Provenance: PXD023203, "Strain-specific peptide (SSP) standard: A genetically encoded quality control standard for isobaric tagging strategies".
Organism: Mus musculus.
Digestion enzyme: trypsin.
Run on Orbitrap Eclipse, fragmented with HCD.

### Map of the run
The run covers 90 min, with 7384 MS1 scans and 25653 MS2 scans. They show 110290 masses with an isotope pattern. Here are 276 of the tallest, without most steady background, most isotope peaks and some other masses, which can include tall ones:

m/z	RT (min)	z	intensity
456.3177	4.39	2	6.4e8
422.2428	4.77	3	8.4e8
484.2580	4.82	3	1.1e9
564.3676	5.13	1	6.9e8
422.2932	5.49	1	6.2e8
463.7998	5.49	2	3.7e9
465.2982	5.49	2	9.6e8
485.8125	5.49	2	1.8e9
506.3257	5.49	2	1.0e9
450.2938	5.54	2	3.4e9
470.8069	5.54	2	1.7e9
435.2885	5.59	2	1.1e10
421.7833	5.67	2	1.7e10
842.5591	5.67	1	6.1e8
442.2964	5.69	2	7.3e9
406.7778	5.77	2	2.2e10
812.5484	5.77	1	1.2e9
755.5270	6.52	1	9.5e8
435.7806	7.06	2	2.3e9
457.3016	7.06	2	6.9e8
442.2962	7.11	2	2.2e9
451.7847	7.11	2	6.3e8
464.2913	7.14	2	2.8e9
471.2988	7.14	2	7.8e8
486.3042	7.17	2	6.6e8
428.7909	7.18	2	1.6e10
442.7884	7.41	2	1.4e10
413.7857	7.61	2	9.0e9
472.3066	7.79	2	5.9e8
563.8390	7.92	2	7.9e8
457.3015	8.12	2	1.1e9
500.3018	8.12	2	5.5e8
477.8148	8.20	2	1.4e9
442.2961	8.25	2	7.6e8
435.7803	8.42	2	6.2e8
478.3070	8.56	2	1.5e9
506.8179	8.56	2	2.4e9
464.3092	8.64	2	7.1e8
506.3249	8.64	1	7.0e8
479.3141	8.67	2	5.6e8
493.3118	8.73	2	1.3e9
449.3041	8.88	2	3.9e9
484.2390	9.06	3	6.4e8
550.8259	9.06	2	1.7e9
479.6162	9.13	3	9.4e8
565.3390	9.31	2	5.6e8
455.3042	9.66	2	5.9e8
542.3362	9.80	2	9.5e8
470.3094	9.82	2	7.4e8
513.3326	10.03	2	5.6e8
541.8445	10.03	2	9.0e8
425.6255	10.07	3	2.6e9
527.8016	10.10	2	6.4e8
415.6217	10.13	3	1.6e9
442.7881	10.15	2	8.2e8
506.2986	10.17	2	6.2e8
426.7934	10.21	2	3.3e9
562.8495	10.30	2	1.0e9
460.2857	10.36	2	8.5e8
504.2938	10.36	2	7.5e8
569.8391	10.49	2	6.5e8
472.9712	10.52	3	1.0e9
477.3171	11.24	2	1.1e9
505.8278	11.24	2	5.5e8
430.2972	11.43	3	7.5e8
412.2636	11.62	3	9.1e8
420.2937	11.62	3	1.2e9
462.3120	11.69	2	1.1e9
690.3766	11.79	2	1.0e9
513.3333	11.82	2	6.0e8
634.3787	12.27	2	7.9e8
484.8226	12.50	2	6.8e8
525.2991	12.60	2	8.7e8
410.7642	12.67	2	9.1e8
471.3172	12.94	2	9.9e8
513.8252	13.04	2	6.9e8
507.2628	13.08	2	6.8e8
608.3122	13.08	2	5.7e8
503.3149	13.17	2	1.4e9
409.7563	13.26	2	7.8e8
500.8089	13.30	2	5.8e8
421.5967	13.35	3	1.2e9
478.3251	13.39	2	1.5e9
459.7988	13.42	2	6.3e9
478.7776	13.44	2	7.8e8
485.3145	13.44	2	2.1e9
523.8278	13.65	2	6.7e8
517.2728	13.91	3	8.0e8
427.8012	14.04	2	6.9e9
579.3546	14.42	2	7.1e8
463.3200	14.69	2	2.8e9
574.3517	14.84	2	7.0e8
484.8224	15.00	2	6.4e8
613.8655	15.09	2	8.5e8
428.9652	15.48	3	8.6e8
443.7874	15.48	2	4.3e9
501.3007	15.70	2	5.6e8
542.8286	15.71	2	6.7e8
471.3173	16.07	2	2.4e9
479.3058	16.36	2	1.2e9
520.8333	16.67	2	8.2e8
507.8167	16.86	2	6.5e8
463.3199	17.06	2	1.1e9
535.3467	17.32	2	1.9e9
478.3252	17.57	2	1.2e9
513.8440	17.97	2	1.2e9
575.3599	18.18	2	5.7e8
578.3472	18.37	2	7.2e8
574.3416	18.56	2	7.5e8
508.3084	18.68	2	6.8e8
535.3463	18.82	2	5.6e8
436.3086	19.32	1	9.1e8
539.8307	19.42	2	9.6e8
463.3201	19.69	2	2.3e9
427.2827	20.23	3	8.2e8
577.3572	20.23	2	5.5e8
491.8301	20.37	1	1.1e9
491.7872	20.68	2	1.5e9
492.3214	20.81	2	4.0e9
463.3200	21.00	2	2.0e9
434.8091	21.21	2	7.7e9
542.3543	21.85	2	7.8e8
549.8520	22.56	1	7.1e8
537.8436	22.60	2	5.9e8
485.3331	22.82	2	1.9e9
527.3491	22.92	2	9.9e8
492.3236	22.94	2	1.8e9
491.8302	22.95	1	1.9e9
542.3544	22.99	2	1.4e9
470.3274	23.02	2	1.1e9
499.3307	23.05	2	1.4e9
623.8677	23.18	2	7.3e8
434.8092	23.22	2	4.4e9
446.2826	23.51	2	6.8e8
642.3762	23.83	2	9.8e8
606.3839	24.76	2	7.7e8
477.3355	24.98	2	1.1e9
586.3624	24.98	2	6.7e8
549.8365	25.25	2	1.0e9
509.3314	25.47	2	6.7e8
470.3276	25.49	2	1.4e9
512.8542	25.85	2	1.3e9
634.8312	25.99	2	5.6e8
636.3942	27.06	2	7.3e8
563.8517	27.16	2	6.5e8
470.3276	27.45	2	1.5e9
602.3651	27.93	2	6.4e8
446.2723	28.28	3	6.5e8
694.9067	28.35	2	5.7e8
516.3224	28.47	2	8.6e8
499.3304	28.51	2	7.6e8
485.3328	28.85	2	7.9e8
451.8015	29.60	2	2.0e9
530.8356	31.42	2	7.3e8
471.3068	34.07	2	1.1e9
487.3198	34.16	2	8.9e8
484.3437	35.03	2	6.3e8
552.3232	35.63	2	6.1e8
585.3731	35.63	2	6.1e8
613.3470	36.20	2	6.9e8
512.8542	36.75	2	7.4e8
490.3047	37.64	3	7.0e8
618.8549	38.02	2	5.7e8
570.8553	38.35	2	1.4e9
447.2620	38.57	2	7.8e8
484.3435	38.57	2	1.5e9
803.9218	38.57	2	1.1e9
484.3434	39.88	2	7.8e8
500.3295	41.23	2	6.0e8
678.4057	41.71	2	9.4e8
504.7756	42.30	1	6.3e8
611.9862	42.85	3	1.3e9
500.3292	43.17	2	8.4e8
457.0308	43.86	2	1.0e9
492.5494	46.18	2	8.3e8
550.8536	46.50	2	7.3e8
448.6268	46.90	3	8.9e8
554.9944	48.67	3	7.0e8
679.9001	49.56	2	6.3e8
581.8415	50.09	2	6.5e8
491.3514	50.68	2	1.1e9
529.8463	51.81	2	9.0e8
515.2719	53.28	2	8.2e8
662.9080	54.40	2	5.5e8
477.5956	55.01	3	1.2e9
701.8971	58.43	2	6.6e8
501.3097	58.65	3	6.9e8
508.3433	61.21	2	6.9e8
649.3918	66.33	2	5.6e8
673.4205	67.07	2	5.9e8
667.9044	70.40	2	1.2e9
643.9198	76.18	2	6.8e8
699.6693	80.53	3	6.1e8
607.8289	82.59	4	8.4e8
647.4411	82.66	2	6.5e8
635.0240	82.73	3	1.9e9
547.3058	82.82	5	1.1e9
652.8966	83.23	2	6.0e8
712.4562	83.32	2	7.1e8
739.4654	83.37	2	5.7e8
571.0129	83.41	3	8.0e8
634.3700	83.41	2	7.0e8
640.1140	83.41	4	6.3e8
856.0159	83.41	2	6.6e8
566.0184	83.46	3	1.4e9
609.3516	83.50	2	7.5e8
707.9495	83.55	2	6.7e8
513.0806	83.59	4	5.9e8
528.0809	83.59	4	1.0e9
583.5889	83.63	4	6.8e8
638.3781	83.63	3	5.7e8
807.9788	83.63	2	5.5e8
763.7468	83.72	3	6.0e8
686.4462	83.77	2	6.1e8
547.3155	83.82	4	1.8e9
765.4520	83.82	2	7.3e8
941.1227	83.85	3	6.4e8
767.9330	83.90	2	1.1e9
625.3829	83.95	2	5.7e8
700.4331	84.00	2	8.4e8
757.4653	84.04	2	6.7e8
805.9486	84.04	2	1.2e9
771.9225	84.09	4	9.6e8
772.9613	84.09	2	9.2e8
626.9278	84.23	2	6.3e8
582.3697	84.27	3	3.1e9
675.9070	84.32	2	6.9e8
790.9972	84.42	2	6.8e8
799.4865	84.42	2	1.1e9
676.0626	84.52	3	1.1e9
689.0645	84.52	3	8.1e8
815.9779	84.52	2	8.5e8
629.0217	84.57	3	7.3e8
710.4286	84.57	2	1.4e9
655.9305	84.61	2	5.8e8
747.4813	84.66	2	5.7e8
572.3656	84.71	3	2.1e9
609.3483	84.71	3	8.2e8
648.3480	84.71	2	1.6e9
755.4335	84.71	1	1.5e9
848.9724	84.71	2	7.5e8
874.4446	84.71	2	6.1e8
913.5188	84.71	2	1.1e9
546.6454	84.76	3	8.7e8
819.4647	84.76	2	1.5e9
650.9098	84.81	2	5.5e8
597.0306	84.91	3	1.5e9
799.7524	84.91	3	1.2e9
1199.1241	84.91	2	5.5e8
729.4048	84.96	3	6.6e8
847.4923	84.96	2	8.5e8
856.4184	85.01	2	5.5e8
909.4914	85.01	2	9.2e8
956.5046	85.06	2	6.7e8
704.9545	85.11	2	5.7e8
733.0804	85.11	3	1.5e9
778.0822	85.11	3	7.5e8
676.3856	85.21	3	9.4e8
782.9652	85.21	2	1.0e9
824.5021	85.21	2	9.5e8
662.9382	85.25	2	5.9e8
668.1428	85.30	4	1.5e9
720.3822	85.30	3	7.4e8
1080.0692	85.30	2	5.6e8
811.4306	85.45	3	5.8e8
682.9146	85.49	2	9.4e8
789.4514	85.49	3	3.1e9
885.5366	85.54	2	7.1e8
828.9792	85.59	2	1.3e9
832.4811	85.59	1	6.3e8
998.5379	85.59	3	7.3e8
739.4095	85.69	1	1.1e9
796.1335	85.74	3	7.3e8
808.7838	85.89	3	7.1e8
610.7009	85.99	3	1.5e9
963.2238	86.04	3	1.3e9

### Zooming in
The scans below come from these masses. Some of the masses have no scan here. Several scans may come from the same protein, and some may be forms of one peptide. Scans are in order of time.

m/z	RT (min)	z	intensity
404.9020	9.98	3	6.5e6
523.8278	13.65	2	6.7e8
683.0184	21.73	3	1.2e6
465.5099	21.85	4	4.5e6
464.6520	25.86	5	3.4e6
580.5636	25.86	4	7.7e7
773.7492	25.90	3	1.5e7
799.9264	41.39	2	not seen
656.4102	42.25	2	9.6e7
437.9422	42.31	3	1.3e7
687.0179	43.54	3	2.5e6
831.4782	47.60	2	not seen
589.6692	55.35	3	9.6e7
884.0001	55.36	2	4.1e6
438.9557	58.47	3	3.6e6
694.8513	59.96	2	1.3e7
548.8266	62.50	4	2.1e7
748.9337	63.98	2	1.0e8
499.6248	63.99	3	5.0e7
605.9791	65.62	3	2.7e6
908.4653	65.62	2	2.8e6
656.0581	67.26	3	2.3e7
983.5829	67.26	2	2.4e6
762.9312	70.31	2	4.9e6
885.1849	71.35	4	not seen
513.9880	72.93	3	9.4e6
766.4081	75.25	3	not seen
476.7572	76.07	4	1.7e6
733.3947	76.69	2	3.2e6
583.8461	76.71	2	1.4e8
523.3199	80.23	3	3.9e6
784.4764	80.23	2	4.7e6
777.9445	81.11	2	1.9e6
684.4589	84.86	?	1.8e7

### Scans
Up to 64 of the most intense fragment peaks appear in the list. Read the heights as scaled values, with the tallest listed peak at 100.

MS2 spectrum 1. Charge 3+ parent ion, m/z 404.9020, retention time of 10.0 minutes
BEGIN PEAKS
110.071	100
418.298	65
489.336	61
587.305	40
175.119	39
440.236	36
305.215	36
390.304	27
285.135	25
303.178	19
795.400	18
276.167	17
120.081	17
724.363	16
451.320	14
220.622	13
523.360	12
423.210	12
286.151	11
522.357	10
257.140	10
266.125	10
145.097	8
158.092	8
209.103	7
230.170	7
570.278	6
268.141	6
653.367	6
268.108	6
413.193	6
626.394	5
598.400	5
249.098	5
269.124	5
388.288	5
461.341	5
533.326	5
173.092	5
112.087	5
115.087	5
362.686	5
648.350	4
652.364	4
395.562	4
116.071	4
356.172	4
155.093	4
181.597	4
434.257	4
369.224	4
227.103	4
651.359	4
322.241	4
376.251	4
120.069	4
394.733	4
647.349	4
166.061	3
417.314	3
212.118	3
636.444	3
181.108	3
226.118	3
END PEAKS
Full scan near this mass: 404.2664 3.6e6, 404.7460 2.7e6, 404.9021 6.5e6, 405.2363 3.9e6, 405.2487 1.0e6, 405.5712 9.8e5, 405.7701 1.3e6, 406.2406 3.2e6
Rank 1: (tmtpro)-IAHFHQR
Confidence in the match: confident
Protein: 2-amino-3-ketobutyrate coenzyme A ligase, mitochondrial (Gcat, O88986)
Matched peaks: 110.071 is immonium H | 112.087 is immonium R-NH3 | 120.081 is immonium F | 158.092 is y1-NH3 | 175.119 is y1 | 181.108 is AH-CO internal | 209.103 is AH internal | 220.622 is y3 2+ | 257.140 is HF-CO internal | 266.125 is HQ internal | 285.135 is HF internal | 286.151 is y2-NH3 | 303.178 is y2 | 305.215 is cleaved tag | 356.172 is AHF internal | 362.686 is y5 2+ | 390.304 is a1 | 413.193 is FHQ internal | 418.298 is b1 | 423.210 is y3-NH3 | 440.236 is y3 | 461.341 is a2 | 489.336 is b2 | 570.278 is y4-NH3 | 587.305 is y4 | 598.400 is a3 | 626.394 is b3 | 724.363 is y5 | 795.400 is y6

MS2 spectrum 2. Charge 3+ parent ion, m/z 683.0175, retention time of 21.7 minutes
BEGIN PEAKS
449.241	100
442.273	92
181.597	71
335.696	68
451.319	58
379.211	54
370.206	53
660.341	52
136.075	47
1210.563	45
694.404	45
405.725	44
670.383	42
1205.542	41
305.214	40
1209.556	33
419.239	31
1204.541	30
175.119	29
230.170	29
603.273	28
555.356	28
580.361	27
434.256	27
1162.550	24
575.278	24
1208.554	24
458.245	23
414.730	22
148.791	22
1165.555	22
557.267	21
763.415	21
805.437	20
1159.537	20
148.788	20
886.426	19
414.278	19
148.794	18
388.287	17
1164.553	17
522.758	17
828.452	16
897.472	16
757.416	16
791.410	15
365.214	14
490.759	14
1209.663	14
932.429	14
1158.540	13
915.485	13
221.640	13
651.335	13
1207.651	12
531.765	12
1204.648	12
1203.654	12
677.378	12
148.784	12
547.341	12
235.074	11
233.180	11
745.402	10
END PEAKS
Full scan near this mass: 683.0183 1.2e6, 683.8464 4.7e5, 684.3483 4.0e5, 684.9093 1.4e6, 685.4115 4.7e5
Rank 1: (tmtpro)-HIDSASM(ox)YQNEK(tmtpro)
Confidence in the match: confident
Protein: Estradiol 17 beta-dehydrogenase 5 (Akr1c6, P70694)
Matched peaks: 136.075 is immonium Y | 221.640 is b1 2+ | 235.074 is SM(ox) internal | 305.214 is cleaved tag | 335.696 is b3 2+ | 370.206 is b4-H2O 2+ | 379.211 is b4 2+ | 405.725 is b5-H2O 2+ | 414.278 is a1 | 414.730 is b5 2+ | 442.273 is b1 | 449.241 is b6-H2O 2+ | 451.319 is y1 | 458.245 is b6 2+ | 522.758 is b7-H2O 2+ | 531.765 is b7 2+ | 555.356 is b2 | 580.361 is y2 | 670.383 is b3 | 677.378 is y3-NH3 | 694.404 is y3 | 757.416 is b4 | 805.437 is y4-NH3 | 828.452 is b5 | 897.472 is b6-H2O | 915.485 is b6

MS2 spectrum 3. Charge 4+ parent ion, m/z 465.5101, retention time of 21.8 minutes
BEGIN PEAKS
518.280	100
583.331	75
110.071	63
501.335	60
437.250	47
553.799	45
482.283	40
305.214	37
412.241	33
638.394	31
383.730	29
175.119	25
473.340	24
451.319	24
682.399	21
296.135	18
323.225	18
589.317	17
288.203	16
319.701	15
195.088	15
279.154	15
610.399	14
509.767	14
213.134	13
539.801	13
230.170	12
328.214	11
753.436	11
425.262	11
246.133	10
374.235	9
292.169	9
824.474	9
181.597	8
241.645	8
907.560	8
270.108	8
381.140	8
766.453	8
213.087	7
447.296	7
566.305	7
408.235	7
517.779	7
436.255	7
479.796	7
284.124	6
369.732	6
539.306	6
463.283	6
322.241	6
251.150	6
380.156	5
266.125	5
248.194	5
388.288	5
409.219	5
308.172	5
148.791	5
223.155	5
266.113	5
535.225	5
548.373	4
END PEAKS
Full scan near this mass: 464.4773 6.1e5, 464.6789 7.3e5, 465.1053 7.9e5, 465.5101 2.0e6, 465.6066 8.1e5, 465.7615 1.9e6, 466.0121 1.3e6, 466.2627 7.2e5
Rank 1: (tmtpro)-PVHQGPDAAVTGHIR
Confidence in the match: confident
Protein: Coatomer subunit beta (Copb1, Q9JIF7)
Matched peaks: 110.071 is immonium H | 175.119 is y1 | 195.088 is GH internal | 213.087 is PD internal | 213.134 is y3 2+ | 223.155 is HI-CO internal | 241.645 is y4 2+ | 251.150 is HI internal | 266.125 is HQ internal | 270.108 is GPD internal | 284.124 is PDA internal | 288.203 is y2 | 292.169 is y5 2+ | 296.135 is TGH internal | 305.214 is cleaved tag | 308.172 is GHI internal | 319.701 is b3 2+ | 383.730 is b4 2+ | 408.235 is y3-NH3 | 409.219 is TGHI internal | 412.241 is b5 2+ | 425.262 is y3 | 473.340 is a2 | 482.283 is y4 | 501.335 is b2 | 509.767 is b7-NH3 2+ | 518.280 is b7 2+ | 553.799 is b8 2+ | 566.305 is y5-NH3 | 583.331 is y5 | 589.317 is b9 2+ | 610.399 is a3 | 638.394 is b3 | 682.399 is y6 | 753.436 is y7 | 766.453 is b4 | 824.474 is y8

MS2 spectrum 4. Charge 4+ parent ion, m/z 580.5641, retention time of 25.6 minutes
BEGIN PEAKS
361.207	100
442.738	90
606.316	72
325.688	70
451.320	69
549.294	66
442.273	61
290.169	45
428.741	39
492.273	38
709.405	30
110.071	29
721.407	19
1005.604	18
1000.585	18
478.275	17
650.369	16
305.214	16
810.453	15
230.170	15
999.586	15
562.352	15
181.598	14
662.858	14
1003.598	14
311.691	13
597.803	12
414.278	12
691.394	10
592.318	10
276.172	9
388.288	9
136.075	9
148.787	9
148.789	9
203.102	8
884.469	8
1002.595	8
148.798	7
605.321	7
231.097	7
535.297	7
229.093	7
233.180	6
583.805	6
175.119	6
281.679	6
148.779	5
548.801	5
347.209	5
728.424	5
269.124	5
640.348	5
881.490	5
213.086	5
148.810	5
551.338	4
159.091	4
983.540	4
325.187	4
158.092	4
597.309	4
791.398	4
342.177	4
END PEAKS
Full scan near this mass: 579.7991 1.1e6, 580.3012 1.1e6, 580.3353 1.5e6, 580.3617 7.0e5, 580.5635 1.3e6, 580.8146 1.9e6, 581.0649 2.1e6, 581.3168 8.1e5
Rank 1: (tmtpro)-HHAAYVNNLNATEEK(tmtpro)
Confidence in the match: confident
Protein: Superoxide dismutase [Mn], mitochondrial (Sod2, P09671)
Matched peaks: 110.071 is immonium H | 136.075 is immonium Y | 203.102 is TE-CO internal | 213.086 is TE-H2O internal | 229.093 is NN internal | 231.097 is TE internal | 281.679 is y2-H2O 2+ | 290.169 is b2 2+ | 305.214 is cleaved tag | 325.688 is b3 2+ | 342.177 is NNL internal | 361.207 is b4 2+ | 414.278 is a1 | 442.273 is b1 | 442.738 is b5 2+ | 451.320 is y1 | 492.273 is b6 2+ | 549.294 is b7 2+ | 551.338 is a2 | 562.352 is y2-H2O | 597.309 is b8-H2O 2+ | 597.803 is b8-NH3 2+ | 606.316 is b8 2+ | 650.369 is b3 | 662.858 is b9 2+ | 691.394 is y3-H2O | 709.405 is y3 | 721.407 is b4 | 810.453 is y4 | 881.490 is y5 | 884.469 is b5 | 983.540 is b6

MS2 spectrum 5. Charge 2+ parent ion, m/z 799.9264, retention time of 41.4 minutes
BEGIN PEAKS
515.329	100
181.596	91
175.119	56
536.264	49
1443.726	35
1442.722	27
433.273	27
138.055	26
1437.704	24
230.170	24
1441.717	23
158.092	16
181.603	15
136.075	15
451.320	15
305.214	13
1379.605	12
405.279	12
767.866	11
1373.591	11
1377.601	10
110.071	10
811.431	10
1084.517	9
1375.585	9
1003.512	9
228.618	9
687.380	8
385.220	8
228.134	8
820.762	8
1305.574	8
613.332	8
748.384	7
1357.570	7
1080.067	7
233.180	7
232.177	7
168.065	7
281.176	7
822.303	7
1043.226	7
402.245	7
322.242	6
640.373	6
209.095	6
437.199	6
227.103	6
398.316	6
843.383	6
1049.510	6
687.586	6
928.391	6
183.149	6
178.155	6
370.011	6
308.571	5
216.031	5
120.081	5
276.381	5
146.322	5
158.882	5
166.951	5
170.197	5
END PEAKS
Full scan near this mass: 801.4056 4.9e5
Rank 1: (tmtpro)-QYSQTGDLGGLR
Confidence in the match: confident
Protein: Peroxisomal leader peptide-processing protease (Tysnd1, Q9DBA6)
Matched peaks: 136.075 is immonium Y | 158.092 is y1-NH3 | 175.119 is y1 | 228.134 is LGG internal | 305.214 is cleaved tag | 385.220 is y4-NH3 | 402.245 is y4 | 405.279 is a1 | 433.273 is b1 | 515.329 is y5 | 613.332 is y6-NH3 | 687.380 is y7 | 811.431 is b4 | 1003.512 is y10 | 1084.517 is b7

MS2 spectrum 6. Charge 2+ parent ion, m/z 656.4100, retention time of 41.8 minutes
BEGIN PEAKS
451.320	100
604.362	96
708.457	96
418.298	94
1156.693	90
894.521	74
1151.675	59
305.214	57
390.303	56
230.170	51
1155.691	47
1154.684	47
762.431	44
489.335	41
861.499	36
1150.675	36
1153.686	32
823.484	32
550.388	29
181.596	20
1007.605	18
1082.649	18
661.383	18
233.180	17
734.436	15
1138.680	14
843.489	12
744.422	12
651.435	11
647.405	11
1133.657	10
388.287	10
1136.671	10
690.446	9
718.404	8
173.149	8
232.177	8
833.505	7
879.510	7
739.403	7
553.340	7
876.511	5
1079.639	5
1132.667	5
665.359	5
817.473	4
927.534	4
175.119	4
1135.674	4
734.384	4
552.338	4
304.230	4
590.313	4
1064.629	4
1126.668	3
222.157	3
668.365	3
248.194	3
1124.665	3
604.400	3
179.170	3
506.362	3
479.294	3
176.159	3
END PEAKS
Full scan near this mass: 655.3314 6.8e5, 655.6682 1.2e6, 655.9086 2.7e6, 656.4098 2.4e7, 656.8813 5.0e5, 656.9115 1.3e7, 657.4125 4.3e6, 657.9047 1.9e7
Rank 1: (tmtpro)-IADGTVK(tmtpro)
Confidence in the match: confident
Protein: Estradiol 17 beta-dehydrogenase 5 (Akr1c6, P70694)
Matched peaks: 305.214 is cleaved tag | 390.303 is a1 | 418.298 is b1 | 451.320 is y1 | 489.335 is b2 | 550.388 is y2 | 604.362 is b3 | 647.405 is parent-H2O 2+ | 651.435 is y3 | 661.383 is b4 | 690.446 is y4-H2O | 708.457 is y4 | 734.436 is a5 | 744.422 is b5-H2O | 762.431 is b5 | 823.484 is y5 | 833.505 is a6 | 843.489 is b6-H2O | 861.499 is b6 | 876.511 is y6-H2O | 894.521 is y6

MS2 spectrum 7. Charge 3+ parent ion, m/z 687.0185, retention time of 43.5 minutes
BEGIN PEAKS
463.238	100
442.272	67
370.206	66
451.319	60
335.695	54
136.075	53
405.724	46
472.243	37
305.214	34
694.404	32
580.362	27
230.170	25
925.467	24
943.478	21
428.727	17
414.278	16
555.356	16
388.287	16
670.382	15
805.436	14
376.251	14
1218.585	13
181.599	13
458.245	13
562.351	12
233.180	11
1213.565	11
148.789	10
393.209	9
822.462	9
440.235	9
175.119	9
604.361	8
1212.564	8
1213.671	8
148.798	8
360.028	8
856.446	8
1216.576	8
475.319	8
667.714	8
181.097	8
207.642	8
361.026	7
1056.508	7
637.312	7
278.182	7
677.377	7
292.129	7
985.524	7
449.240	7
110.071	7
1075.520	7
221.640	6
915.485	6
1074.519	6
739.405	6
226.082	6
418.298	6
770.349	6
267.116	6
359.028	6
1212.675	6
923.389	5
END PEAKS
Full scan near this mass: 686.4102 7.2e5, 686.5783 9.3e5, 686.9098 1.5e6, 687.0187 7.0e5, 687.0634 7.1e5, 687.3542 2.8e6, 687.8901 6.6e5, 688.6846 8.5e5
Compared with scan 2, this peptide measures about 12.00 Da heavier. Shared peaks include that scan's b1, b1 2+, b2, b3, b3 2+, y1, y2 and y3.
Rank 1: (tmtpro)-HIDS(fo)ASMYQNEK(tmtpro)
Confidence in the match: fairly confident
Protein: Estradiol 17 beta-dehydrogenase 5 (Akr1c6, P70694)
Matched peaks: 110.071 is immonium H | 136.075 is immonium Y | 221.640 is b1 2+ | 278.182 is b2 2+ | 292.129 is YQ internal | 305.214 is cleaved tag | 335.695 is b3 2+ | 393.209 is b4 2+ | 414.278 is a1 | 428.727 is b5 2+ | 442.272 is b1 | 451.319 is y1 | 463.238 is b6-H2O 2+ | 472.243 is b6 2+ | 555.356 is b2 | 562.351 is y2-H2O | 580.362 is y2 | 670.382 is b3 | 677.377 is y3-NH3 | 694.404 is y3 | 805.436 is y4-NH3 | 822.462 is y4 | 856.446 is b5 | 915.485 is a6 | 925.467 is b6-H2O | 943.478 is b6 | 985.524 is y5 | 1056.508 is b7-H2O | 1074.519 is b7 | 1075.520 is b7 iso1

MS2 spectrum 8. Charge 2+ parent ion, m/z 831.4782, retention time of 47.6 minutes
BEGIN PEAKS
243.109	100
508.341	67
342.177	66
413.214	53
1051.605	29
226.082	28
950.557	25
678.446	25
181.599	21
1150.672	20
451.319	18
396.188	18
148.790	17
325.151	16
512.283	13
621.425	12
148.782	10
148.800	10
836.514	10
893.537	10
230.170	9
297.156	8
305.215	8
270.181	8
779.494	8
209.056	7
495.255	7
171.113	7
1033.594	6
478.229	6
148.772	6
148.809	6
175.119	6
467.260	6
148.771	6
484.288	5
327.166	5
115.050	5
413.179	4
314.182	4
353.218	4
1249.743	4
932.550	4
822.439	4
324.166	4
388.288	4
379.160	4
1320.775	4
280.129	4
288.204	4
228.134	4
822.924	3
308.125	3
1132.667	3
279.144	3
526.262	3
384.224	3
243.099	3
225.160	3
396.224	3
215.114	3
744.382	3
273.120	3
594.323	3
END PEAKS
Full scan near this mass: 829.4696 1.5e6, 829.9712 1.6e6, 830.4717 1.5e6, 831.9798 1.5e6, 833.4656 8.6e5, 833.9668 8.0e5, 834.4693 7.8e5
Rank 1: NQVAVVTGGGTGIGK(tmtpro)
Confidence in the match: confident
Protein: Peroxisomal trans-2-enoyl-CoA reductase (Pecr, Q99MZ7)
Matched peaks: 115.050 is GG internal | 171.113 is VA internal | 215.114 is a2 | 226.082 is b2-NH3 | 228.134 is QV internal | 243.109 is b2 | 270.181 is VAV internal | 273.120 is TGGG internal | 305.215 is cleaved tag | 314.182 is a3 | 324.166 is b3-H2O | 325.151 is b3-NH3 | 342.177 is b3 | 396.188 is b4-NH3 | 413.214 is b4 | 451.319 is y1 | 484.288 is a5 | 495.255 is b5-NH3 | 508.341 is y2 | 512.283 is b5 | 594.323 is b6-NH3 | 621.425 is y3 | 678.446 is y4 | 779.494 is y5 | 836.514 is y6 | 893.537 is y7 | 932.550 is y8-H2O | 950.557 is y8 | 1033.594 is y9-H2O | 1051.605 is y9 | 1132.667 is y10-H2O | 1150.672 is y10 | 1249.743 is y11 | 1320.775 is y12

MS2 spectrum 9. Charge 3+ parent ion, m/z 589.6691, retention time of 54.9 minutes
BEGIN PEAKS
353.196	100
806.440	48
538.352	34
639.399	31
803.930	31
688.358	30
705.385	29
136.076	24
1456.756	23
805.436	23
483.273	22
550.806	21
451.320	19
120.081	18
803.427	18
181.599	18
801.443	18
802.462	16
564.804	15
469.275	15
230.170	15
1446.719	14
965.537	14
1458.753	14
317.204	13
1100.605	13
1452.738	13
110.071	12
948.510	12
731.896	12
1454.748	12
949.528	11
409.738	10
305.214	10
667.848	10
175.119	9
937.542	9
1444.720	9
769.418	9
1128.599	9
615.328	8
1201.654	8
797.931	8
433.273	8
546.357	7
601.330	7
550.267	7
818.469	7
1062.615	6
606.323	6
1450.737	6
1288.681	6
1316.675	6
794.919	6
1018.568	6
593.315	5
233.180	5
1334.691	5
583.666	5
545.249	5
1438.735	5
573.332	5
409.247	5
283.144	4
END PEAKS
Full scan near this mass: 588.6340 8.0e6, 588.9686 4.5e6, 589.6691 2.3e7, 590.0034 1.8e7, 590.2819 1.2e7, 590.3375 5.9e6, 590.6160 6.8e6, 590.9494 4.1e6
Rank 1: (tmtpro)-REDIFYTSK(tmtpro)
Confidence in the match: confident
Protein: Estradiol 17 beta-dehydrogenase 5 (Akr1c6, P70694) (or a close relative)
Matched peaks: 120.081 is immonium F | 136.076 is immonium Y | 305.214 is cleaved tag | 353.196 is b3 2+ | 409.738 is b4 2+ | 451.320 is y1 | 483.273 is b5 2+ | 538.352 is y2 | 564.804 is b6 2+ | 573.332 is b2-NH3 | 583.666 is parent-H2O 3+ | 606.323 is b7-H2O 2+ | 615.328 is b7 2+ | 639.399 is y3 | 688.358 is b3-NH3 | 705.385 is b3 | 801.443 is b4-NH3 | 802.462 is y4 | 818.469 is b4 | 937.542 is a5 | 948.510 is b5-NH3 | 949.528 is y5 | 965.537 is b5 | 1062.615 is y6 | 1100.605 is a6 | 1128.599 is b6 | 1288.681 is y8-H2O | 1316.675 is b8

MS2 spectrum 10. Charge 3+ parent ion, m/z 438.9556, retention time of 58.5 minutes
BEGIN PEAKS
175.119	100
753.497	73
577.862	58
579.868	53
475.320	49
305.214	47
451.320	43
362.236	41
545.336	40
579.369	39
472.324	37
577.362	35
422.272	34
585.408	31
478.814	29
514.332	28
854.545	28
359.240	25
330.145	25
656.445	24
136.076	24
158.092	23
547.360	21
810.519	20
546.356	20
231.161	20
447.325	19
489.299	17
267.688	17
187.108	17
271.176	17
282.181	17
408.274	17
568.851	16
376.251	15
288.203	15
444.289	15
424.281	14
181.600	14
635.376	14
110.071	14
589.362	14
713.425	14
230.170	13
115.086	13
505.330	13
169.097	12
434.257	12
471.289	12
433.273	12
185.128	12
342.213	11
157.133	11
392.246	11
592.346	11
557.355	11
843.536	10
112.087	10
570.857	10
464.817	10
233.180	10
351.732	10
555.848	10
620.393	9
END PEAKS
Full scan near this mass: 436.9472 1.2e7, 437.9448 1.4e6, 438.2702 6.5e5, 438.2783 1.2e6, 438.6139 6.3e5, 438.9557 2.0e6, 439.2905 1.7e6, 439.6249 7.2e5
Rank 1: (tmtpro)-RTPALIALR
Confidence in the match: confident
Protein: Estradiol 17 beta-dehydrogenase 5 (Akr1c6, P70694) (or a close relative)
Matched peaks: 112.087 is immonium R-NH3 | 158.092 is y1-NH3 | 175.119 is y1 | 231.161 is b1 2+ | 271.176 is y2-NH3 | 282.181 is PAL internal | 288.203 is y2 | 305.214 is cleaved tag | 342.213 is y3-NH3 | 359.240 is y3 | 422.272 is b5 2+ | 472.324 is y4 | 478.814 is b6 2+ | 505.330 is b7-H2O 2+ | 514.332 is b7 2+ | 545.336 is b2-NH3 | 585.408 is y5 | 656.445 is y6 | 713.425 is b4-NH3 | 753.497 is y7 | 843.536 is b5 | 854.545 is y8

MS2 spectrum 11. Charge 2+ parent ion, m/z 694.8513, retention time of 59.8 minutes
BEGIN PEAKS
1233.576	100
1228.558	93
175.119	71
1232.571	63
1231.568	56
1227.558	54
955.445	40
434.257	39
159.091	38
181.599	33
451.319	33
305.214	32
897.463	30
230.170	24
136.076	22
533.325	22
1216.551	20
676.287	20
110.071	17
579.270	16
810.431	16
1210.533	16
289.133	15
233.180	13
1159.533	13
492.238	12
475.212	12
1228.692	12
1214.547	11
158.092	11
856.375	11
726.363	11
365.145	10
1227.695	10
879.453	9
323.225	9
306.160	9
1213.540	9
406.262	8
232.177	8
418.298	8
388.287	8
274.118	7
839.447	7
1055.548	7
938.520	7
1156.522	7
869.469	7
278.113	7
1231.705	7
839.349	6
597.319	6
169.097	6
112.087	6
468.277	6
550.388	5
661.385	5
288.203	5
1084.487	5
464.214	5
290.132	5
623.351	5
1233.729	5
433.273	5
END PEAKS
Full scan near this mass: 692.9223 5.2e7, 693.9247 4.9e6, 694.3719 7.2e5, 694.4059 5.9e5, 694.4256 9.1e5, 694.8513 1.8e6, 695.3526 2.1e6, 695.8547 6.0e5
Rank 1: (tmtpro)-EVYNSWMR
Confidence in the match: confident
Protein: Peroxisomal trans-2-enoyl-CoA reductase (Pecr, Q99MZ7)
Matched peaks: 112.087 is immonium R-NH3 | 136.076 is immonium Y | 158.092 is y1-NH3 | 159.091 is immonium W | 175.119 is y1 | 289.133 is y2-NH3 | 305.214 is cleaved tag | 306.160 is y2 | 365.145 is YNS internal | 406.262 is a1 | 434.257 is b1 | 464.214 is VYNS internal | 475.212 is y3-NH3 | 492.238 is y3 | 533.325 is b2 | 579.270 is y4 | 676.287 is y5-NH3 | 810.431 is b4 | 839.349 is y6-NH3 | 856.375 is y6 | 869.469 is a5 | 879.453 is b5-H2O | 897.463 is b5 | 955.445 is y7

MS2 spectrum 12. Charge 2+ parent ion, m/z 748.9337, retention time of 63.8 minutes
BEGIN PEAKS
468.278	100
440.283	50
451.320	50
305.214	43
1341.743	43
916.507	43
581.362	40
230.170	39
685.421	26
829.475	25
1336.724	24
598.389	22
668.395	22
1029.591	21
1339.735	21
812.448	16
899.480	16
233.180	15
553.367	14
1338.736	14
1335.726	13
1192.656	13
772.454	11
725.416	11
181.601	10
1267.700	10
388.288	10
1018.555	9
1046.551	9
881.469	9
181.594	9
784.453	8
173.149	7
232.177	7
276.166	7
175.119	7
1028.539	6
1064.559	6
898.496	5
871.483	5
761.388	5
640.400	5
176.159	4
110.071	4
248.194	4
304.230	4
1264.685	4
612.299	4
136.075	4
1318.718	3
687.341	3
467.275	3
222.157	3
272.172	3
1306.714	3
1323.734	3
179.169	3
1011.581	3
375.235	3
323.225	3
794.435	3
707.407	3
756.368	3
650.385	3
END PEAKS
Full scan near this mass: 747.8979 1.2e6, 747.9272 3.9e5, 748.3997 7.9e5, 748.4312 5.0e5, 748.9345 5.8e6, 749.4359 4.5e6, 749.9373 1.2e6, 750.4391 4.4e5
Rank 1: (tmtpro)-YISGSSFK(tmtpro)
Confidence in the match: confident
Protein: Estradiol 17 beta-dehydrogenase 5 (Akr1c6, P70694)
Matched peaks: 136.075 is immonium Y | 305.214 is cleaved tag | 440.283 is a1 | 451.320 is y1 | 468.278 is b1 | 553.367 is a2 | 581.362 is b2 | 598.389 is y2 | 640.400 is a3 | 650.385 is b3-H2O | 668.395 is b3 | 685.421 is y3 | 707.407 is b4-H2O | 725.416 is b4 | 772.454 is y4 | 784.453 is a5 | 794.435 is b5-H2O | 812.448 is b5 | 829.475 is y5 | 871.483 is a6 | 881.469 is b6-H2O | 898.496 is y6-H2O | 899.480 is b6 | 916.507 is y6 | 1011.581 is y7-H2O | 1018.555 is a7 | 1028.539 is b7-H2O | 1029.591 is y7 | 1046.551 is b7

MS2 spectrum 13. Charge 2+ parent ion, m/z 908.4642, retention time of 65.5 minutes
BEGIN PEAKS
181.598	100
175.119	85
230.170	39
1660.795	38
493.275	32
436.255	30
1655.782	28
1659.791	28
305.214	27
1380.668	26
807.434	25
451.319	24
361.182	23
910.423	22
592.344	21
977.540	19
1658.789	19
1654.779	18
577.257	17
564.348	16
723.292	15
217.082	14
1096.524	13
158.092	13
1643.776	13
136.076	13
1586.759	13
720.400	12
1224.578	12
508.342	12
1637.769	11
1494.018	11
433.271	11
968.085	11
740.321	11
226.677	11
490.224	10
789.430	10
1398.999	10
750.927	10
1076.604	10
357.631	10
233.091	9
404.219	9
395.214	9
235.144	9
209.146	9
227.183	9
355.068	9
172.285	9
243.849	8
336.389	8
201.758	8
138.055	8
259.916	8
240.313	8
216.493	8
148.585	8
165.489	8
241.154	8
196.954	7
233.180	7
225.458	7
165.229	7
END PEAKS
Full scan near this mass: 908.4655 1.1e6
Rank 1: (tmtpro)-MGVQSVAVYSEADR
Confidence in the match: confident
Protein: Methylcrotonoyl-CoA carboxylase subunit alpha, mitochondrial (Mccc1, Q99MR8)
Matched peaks: 136.076 is immonium Y | 158.092 is y1-NH3 | 175.119 is y1 | 217.082 is SE internal | 305.214 is cleaved tag | 361.182 is y3 | 436.255 is b1 | 490.224 is y4 | 493.275 is b2 | 564.348 is a3 | 577.257 is y5 | 592.344 is b3 | 720.400 is b4 | 723.292 is y6-NH3 | 740.321 is y6 | 789.430 is b5-H2O | 807.434 is b5 | 910.423 is y8 | 977.540 is b7 | 1076.604 is b8 | 1096.524 is y10 | 1224.578 is y11 | 1380.668 is y13

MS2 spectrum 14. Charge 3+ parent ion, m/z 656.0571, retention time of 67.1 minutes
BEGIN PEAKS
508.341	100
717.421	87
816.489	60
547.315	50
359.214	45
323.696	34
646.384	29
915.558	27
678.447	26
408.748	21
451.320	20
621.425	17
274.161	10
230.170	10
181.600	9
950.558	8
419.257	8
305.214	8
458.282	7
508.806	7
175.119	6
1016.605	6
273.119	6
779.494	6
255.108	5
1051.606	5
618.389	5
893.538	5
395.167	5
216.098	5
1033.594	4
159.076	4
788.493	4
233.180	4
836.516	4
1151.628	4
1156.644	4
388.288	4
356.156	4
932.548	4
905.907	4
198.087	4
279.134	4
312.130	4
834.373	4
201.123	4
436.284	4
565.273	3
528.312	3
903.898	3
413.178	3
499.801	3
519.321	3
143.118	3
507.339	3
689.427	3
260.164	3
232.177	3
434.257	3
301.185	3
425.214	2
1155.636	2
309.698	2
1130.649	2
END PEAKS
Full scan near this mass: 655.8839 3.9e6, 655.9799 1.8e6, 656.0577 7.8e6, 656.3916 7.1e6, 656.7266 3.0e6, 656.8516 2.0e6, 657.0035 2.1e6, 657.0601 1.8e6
Relative to scan 8, this peptide measures about 304.21 Da heavier. The peaks in common include that scan's y2, y3, y4, y5, y6, y7, y8 and y9. Moved by the same mass: scan 8's b2 to 547.315, b3 to 646.384, b4 to 717.421, b5 to 816.489.
Rank 1: (tmtpro)-NQVAVVTGGGTGIGK(tmtpro)
Confidence in the match: confident
Protein: Peroxisomal trans-2-enoyl-CoA reductase (Pecr, Q99MZ7)
Matched peaks: 159.076 is TG internal | 198.087 is TGG-H2O internal | 201.123 is VT internal | 216.098 is TGG internal | 273.119 is TGGG internal | 305.214 is cleaved tag | 419.257 is b1 | 451.320 is y1 | 508.341 is y2 | 519.321 is a2 | 547.315 is b2 | 618.389 is a3 | 621.425 is y3 | 646.384 is b3 | 678.447 is y4 | 689.427 is a4 | 717.421 is b4 | 779.494 is y5 | 788.493 is a5 | 816.489 is b5 | 836.516 is y6 | 893.538 is y7 | 915.558 is b6 | 932.548 is y8-H2O | 950.558 is y8 | 1016.605 is b7 | 1033.594 is y9-H2O | 1051.606 is y9 | 1130.649 is b9

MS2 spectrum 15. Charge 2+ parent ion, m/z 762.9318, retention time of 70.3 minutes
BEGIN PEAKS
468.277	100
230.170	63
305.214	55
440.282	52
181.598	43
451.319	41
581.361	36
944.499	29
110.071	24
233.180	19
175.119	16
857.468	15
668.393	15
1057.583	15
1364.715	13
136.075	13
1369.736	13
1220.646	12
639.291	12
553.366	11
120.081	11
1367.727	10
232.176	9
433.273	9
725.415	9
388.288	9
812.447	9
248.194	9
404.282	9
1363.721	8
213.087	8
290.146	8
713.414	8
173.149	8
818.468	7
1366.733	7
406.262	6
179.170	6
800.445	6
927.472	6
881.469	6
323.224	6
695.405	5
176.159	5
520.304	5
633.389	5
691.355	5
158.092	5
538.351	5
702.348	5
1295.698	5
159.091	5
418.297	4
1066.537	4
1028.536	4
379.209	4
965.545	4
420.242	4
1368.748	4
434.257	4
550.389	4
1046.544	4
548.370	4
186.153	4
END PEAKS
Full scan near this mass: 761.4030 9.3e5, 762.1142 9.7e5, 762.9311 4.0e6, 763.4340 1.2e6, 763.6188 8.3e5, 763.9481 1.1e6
Relative to scan 12, the neutral mass is about 28.00 Da heavier. Shared peaks include scan 12's b1, b2, b3, b4, b5 and y1. Moved by the same mass: scan 12's b6 to 927.472, y3 to 713.414, y4 to 800.445, y5 to 857.468, y6 to 944.499.
Rank 1: (tmtpro)-YISGSS(fo)FK(tmtpro)
Confidence in the match: fairly confident
Protein: Estradiol 17 beta-dehydrogenase 5 (Akr1c6, P70694)
Matched peaks: 120.081 is immonium F | 136.075 is immonium Y | 305.214 is cleaved tag | 440.282 is a1 | 451.319 is y1 | 468.277 is b1 | 553.366 is a2 | 581.361 is b2 | 668.393 is b3 | 695.405 is y3-H2O | 713.414 is y3 | 725.415 is b4 | 800.445 is y4 | 812.447 is b5 | 857.468 is y5 | 927.472 is b6 | 944.499 is y6 | 1057.583 is y7

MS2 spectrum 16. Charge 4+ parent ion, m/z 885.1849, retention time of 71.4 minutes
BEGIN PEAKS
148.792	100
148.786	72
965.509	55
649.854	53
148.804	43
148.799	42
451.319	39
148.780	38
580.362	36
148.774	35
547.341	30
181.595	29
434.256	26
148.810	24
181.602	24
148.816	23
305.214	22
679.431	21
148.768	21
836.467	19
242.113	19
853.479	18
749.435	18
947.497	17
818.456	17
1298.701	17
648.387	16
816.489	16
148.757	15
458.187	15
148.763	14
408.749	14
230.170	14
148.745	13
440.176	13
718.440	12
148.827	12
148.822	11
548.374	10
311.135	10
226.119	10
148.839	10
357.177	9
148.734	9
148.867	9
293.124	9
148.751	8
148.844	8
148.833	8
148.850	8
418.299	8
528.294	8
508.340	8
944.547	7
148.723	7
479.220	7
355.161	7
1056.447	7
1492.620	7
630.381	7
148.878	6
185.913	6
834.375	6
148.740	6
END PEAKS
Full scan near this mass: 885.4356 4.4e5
Rank 1: (tmtpro)-EITTSEPGSSEMGASDQLDPQEGAHVEK(tmtpro)
Confidence in the match: fairly confident
Protein: Golgi-specific brefeldin A-resistance guanine nucleotide exchange factor 1 (Gbf1, Q6DFZ1)
Matched peaks: 242.113 is PGS internal | 305.214 is cleaved tag | 355.161 is PQE internal | 357.177 is DQL internal | 408.749 is y4 2+ | 434.256 is b1 | 451.319 is y1 | 458.187 is PGSSE internal | 528.294 is y7-H2O 2+ | 547.341 is b2 | 580.362 is y2 | 630.381 is b3-H2O | 648.387 is b3 | 649.854 is y9 2+ | 679.431 is y3 | 749.435 is b4 | 816.489 is y4 | 818.456 is b5-H2O | 836.467 is b5 | 944.547 is y6 | 947.497 is b6-H2O | 965.509 is b6 | 1298.701 is y9

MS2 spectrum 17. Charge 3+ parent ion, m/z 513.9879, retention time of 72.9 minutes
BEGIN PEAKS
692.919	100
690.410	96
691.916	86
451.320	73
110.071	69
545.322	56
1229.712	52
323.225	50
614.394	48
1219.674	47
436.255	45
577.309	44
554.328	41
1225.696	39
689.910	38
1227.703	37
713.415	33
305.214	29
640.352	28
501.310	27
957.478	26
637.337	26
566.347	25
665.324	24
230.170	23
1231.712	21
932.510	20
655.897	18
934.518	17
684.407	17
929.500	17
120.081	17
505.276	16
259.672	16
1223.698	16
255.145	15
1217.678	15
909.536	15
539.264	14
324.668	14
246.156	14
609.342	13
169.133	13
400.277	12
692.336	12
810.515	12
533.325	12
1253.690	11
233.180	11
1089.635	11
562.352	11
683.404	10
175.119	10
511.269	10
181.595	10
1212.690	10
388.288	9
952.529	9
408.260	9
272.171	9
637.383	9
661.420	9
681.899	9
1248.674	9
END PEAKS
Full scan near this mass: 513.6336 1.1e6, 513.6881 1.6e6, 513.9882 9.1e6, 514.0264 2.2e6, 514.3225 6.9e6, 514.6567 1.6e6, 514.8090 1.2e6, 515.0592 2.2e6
Rank 1: (tmtpro)-GRLPVFDK(tmtpro)
Confidence in the match: tentative
Close rivals: (tmtpro)-GRIPVFDK(tmtpro) [doubtful]
These differ only by I and L, which have the same mass.
Protein: Cytochrome P450 2C50 (Cyp2c50, Q91X77) (or a close relative)
Matched peaks for the leading candidate: 120.081 is immonium F | 259.672 is b2 2+ | 305.214 is cleaved tag | 451.320 is y1 | 501.310 is b2-NH3 | 545.322 is b7 2+ | 566.347 is y2 | 614.394 is b3-NH3 | 713.415 is y3 | 810.515 is b5-NH3 | 909.536 is y5 | 1089.635 is b7

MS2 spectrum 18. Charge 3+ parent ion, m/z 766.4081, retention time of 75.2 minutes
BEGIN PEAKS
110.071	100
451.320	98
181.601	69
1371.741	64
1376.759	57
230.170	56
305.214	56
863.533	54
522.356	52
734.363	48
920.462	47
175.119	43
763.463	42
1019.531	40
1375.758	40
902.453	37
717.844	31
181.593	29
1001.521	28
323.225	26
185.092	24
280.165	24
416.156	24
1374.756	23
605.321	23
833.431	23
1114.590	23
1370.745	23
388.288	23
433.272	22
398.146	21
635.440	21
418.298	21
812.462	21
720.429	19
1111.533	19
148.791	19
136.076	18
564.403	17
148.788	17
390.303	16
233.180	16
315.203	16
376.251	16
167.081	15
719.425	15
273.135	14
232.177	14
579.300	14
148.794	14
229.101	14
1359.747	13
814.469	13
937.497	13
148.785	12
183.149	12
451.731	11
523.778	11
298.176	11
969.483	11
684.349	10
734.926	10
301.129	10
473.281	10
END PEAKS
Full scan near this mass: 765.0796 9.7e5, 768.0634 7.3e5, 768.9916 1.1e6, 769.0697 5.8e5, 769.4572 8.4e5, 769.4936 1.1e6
Rank 1: (tmtpro)-QGDEVSVHYDPMIAK(tmtpro)
Confidence in the match: confident
Protein: Methylcrotonoyl-CoA carboxylase subunit alpha, mitochondrial (Mccc1, Q99MR8)
Matched peaks: 110.071 is immonium H | 136.076 is immonium Y | 305.214 is cleaved tag | 416.156 is HYD internal | 433.272 is b1 | 451.320 is y1 | 522.356 is y2 | 605.321 is b3 | 635.440 is y3 | 717.844 is b10 2+ | 734.363 is b4 | 833.431 is b5 | 863.533 is y5 | 902.453 is b6-H2O | 920.462 is b6 | 1001.521 is b7-H2O | 1019.531 is b7 | 1359.747 is y9-H2O

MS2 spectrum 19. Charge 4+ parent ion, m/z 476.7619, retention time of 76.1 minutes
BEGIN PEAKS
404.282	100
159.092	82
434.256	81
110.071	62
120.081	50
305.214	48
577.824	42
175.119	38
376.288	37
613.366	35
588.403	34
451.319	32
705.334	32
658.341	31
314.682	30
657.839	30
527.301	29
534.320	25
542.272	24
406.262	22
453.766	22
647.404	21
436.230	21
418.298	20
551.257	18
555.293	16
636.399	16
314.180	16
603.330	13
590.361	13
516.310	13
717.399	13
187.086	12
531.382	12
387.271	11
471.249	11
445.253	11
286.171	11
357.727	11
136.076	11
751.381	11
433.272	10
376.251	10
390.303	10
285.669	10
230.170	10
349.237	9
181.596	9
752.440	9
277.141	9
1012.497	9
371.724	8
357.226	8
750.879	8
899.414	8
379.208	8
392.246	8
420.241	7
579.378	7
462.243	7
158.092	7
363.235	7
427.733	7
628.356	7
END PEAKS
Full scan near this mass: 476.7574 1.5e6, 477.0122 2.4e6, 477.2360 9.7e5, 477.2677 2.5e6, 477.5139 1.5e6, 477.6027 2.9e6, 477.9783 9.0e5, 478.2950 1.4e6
Rank 1: (tmtpro)-VWC(cam)TFHRPELVR
Confidence in the match: confident
Protein: Estradiol 17 beta-dehydrogenase 5 (Akr1c6, P70694)
Matched peaks: 110.071 is immonium H | 120.081 is immonium F | 158.092 is y1-NH3 | 159.092 is immonium W | 175.119 is y1 | 305.214 is cleaved tag | 376.288 is a1 | 387.271 is y3 | 404.282 is b1 | 445.253 is y7-NH3 2+ | 453.766 is y7 2+ | 516.310 is y4 | 527.301 is y8 2+ | 577.824 is y9 2+ | 590.361 is b2 | 613.366 is y5 | 657.839 is y10 2+ | 658.341 is y10 2+ iso1 | 750.879 is y11 2+ | 751.381 is y11 2+ iso1 | 752.440 is y6-NH3

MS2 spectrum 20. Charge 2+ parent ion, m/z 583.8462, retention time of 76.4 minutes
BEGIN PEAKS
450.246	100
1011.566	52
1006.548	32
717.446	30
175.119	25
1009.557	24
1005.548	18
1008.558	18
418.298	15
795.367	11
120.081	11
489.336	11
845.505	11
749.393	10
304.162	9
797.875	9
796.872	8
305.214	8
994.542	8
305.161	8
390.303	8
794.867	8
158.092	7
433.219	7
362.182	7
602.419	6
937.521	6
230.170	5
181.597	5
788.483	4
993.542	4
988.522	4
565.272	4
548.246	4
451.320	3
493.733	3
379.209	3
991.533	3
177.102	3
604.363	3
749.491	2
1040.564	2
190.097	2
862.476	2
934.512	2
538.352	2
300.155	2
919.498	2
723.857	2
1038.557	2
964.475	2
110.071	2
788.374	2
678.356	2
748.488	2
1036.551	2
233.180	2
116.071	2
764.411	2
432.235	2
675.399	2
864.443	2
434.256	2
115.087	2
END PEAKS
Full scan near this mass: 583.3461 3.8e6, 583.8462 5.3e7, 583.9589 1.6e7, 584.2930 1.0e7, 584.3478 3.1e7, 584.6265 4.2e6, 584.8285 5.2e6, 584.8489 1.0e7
Rank 1: (tmtpro)-IAIDAGFR
Confidence in the match: confident
Protein: Estradiol 17 beta-dehydrogenase 5 (Akr1c6, P70694)
Matched peaks: 120.081 is immonium F | 158.092 is y1-NH3 | 175.119 is y1 | 300.155 is AID internal | 305.161 is y2-NH3 | 305.214 is cleaved tag | 362.182 is y3-NH3 | 379.209 is y3 | 390.303 is a1 | 418.298 is b1 | 432.235 is y4-H2O | 433.219 is y4-NH3 | 450.246 is y4 | 489.336 is b2 | 548.246 is y5-NH3 | 565.272 is y5 | 602.419 is b3 | 678.356 is y6 | 717.446 is b4 | 749.393 is y7 | 788.483 is b5 | 845.505 is b6

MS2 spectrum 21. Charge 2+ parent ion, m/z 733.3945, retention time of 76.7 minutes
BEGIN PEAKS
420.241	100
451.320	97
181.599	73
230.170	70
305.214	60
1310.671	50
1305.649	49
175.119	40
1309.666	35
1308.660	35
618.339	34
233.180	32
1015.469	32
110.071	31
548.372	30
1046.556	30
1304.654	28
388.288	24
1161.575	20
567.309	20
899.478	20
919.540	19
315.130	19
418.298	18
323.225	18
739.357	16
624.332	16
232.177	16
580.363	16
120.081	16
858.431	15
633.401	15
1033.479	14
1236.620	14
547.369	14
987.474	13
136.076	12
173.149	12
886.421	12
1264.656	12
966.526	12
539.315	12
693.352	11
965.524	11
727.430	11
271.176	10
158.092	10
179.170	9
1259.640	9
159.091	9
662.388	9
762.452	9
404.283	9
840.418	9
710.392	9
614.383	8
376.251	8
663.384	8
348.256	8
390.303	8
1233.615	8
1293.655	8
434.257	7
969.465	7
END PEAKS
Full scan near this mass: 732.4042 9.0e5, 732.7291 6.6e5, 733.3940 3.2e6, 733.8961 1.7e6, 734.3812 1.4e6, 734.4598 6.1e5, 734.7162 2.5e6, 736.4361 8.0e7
Rank 1: (tmtpro)-DFGS(fo)FEK(tmtpro)
Confidence in the match: fairly confident
Protein: Superoxide dismutase [Mn], mitochondrial (Sod2, P09671)
Matched peaks: 120.081 is immonium F | 305.214 is cleaved tag | 420.241 is b1 | 451.320 is y1 | 539.315 is a2 | 567.309 is b2 | 580.363 is y2 | 624.332 is b3 | 727.430 is y3 | 739.357 is b4 | 858.431 is a5 | 886.421 is b5 | 899.478 is y5 | 987.474 is a6 | 1015.469 is b6 | 1046.556 is y6

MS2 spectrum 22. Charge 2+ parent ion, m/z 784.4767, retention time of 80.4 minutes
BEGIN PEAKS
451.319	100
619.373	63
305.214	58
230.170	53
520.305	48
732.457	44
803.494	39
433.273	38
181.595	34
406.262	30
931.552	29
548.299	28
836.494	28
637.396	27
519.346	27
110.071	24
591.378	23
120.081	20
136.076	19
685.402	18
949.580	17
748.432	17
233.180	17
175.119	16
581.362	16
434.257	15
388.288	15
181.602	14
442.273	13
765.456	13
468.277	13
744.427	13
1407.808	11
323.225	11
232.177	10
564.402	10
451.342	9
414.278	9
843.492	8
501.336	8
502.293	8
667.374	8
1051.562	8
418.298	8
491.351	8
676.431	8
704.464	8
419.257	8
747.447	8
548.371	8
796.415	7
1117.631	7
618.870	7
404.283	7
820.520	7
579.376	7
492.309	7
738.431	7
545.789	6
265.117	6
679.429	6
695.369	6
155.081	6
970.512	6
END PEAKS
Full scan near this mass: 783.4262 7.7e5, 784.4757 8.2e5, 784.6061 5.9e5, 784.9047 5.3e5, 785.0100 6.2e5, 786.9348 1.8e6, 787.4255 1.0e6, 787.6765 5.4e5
Rank 1: (tmtpro)-QSVIAQWK(tmtpro)
Confidence in the match: confident
Protein: Fatty-acid amide hydrolase 1 (Faah, O08914)
Matched peaks: 305.214 is cleaved tag | 433.273 is b1 | 451.319 is y1 | 492.309 is a2 | 502.293 is b2-H2O | 520.305 is b2 | 591.378 is a3 | 619.373 is b3 | 637.396 is y2 | 704.464 is a4 | 732.457 is b4 | 747.447 is y3-H2O | 748.432 is y3-NH3 | 765.456 is y3 | 803.494 is b5 | 836.494 is y4 | 931.552 is b6 | 949.580 is y5 | 1117.631 is b7

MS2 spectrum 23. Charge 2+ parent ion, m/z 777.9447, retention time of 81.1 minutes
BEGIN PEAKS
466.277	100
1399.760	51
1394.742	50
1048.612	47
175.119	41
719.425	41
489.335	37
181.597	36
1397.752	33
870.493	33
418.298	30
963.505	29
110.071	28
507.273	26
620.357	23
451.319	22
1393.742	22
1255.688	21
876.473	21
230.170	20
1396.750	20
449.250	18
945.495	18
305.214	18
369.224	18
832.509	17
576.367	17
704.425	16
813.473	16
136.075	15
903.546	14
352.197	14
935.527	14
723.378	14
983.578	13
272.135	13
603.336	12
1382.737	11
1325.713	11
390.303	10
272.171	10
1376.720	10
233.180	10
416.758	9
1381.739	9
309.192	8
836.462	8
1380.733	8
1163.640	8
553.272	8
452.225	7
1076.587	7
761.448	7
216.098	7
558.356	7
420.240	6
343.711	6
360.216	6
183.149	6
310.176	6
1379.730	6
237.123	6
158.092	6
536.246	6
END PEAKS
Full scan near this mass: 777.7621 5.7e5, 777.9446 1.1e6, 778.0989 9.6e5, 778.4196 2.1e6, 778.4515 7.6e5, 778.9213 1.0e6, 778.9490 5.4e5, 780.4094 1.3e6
Rank 1: (tmtpro)-SDIVIAVTYNR
Confidence in the match: confident
Protein: Methylcrotonoyl-CoA carboxylase subunit alpha, mitochondrial (Mccc1, Q99MR8)
Matched peaks: 136.075 is immonium Y | 158.092 is y1-NH3 | 175.119 is y1 | 272.135 is y2-NH3 | 305.214 is cleaved tag | 452.225 is y3 | 507.273 is b2 | 536.246 is y4-NH3 | 553.272 is y4 | 620.357 is b3 | 719.425 is b4 | 723.378 is y6 | 832.509 is b5 | 836.462 is y7 | 903.546 is b6 | 935.527 is y8 | 1048.612 is y9 | 1163.640 is y10

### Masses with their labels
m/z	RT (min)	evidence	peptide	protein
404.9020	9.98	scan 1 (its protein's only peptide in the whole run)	(tmtpro)-IAHFHQR	Gcat (rests on one peptide)
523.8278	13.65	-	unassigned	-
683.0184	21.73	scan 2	(tmtpro)-HIDSASM(ox)YQNEK(tmtpro)	Akr1c6
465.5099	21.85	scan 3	(tmtpro)-PVHQGPDAAVTGHIR	Copb1
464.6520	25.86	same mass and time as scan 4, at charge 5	(tmtpro)-HHAAYVNNLNATEEK(tmtpro)	Sod2
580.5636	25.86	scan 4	(tmtpro)-HHAAYVNNLNATEEK(tmtpro)	Sod2
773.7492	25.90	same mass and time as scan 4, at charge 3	(tmtpro)-HHAAYVNNLNATEEK(tmtpro)	Sod2
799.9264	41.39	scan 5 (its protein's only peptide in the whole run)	(tmtpro)-QYSQTGDLGGLR	Tysnd1 (rests on one peptide)
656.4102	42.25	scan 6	(tmtpro)-IADGTVK(tmtpro)	Akr1c6
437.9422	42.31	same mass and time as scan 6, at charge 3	(tmtpro)-IADGTVK(tmtpro)	Akr1c6
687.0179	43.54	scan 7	(tmtpro)-HIDS(fo)ASMYQNEK(tmtpro)	Akr1c6
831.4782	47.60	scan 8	NQVAVVTGGGTGIGK(tmtpro)	Pecr
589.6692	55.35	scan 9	(tmtpro)-REDIFYTSK(tmtpro)	Akr1c6 (or a close relative)
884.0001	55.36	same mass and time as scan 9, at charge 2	(tmtpro)-REDIFYTSK(tmtpro)	Akr1c6 (or a close relative)
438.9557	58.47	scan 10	(tmtpro)-RTPALIALR	Akr1c6 (or a close relative)
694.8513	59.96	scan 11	(tmtpro)-EVYNSWMR	Pecr
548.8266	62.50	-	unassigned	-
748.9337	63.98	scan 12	(tmtpro)-YISGSSFK(tmtpro)	Akr1c6
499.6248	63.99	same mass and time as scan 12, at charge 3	(tmtpro)-YISGSSFK(tmtpro)	Akr1c6
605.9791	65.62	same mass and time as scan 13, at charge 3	(tmtpro)-MGVQSVAVYSEADR	Mccc1
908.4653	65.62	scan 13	(tmtpro)-MGVQSVAVYSEADR	Mccc1
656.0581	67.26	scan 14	(tmtpro)-NQVAVVTGGGTGIGK(tmtpro)	Pecr
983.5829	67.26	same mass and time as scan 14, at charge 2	(tmtpro)-NQVAVVTGGGTGIGK(tmtpro)	Pecr
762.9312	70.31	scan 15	(tmtpro)-YISGSS(fo)FK(tmtpro)	Akr1c6
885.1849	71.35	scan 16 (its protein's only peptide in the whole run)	(tmtpro)-EITTSEPGSSEMGASDQLDPQEGAHVEK(tmtpro)	Gbf1 (rests on one peptide)
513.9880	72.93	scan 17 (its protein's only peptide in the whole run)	(tmtpro)-GRLPVFDK(tmtpro) (I or L uncertain)	Cyp2c50 (or a close relative) (rests on one peptide)
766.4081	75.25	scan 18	(tmtpro)-QGDEVSVHYDPMIAK(tmtpro)	Mccc1
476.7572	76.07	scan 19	(tmtpro)-VWC(cam)TFHRPELVR	Akr1c6
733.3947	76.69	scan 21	(tmtpro)-DFGS(fo)FEK(tmtpro)	Sod2
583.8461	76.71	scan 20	(tmtpro)-IAIDAGFR	Akr1c6
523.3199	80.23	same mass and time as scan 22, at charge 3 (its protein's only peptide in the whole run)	(tmtpro)-QSVIAQWK(tmtpro)	Faah (rests on one peptide)
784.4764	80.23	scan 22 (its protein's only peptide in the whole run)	(tmtpro)-QSVIAQWK(tmtpro)	Faah (rests on one peptide)
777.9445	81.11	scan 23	(tmtpro)-SDIVIAVTYNR	Mccc1
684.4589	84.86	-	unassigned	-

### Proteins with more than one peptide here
- Scans 2, 6, 7, 9, 10, 12, 15, 19 and 20: 7 peptides of Estradiol 17 beta-dehydrogenase 5 (Akr1c6, P70694). These scans cover residues 40-59, 69-96, 250-258 and 305-312 of its 323 residues. 2 of the peptides could also come from a close relative.
- Scans 4 and 21: 2 peptides of Superoxide dismutase [Mn], mitochondrial (Sod2, P09671). These scans cover residues 54-68 and 124-130 of its 222 residues.
- Scans 8, 11 and 14: 2 peptides of Peroxisomal trans-2-enoyl-CoA reductase (Pecr, Q99MZ7). These scans cover residues 18-32 and 141-148 of its 303 residues.
- Scans 13, 18 and 23: 3 peptides of Methylcrotonoyl-CoA carboxylase subunit alpha, mitochondrial (Mccc1, Q99MR8). These scans cover residues 67-80, 418-432 and 556-566 of its 717 residues.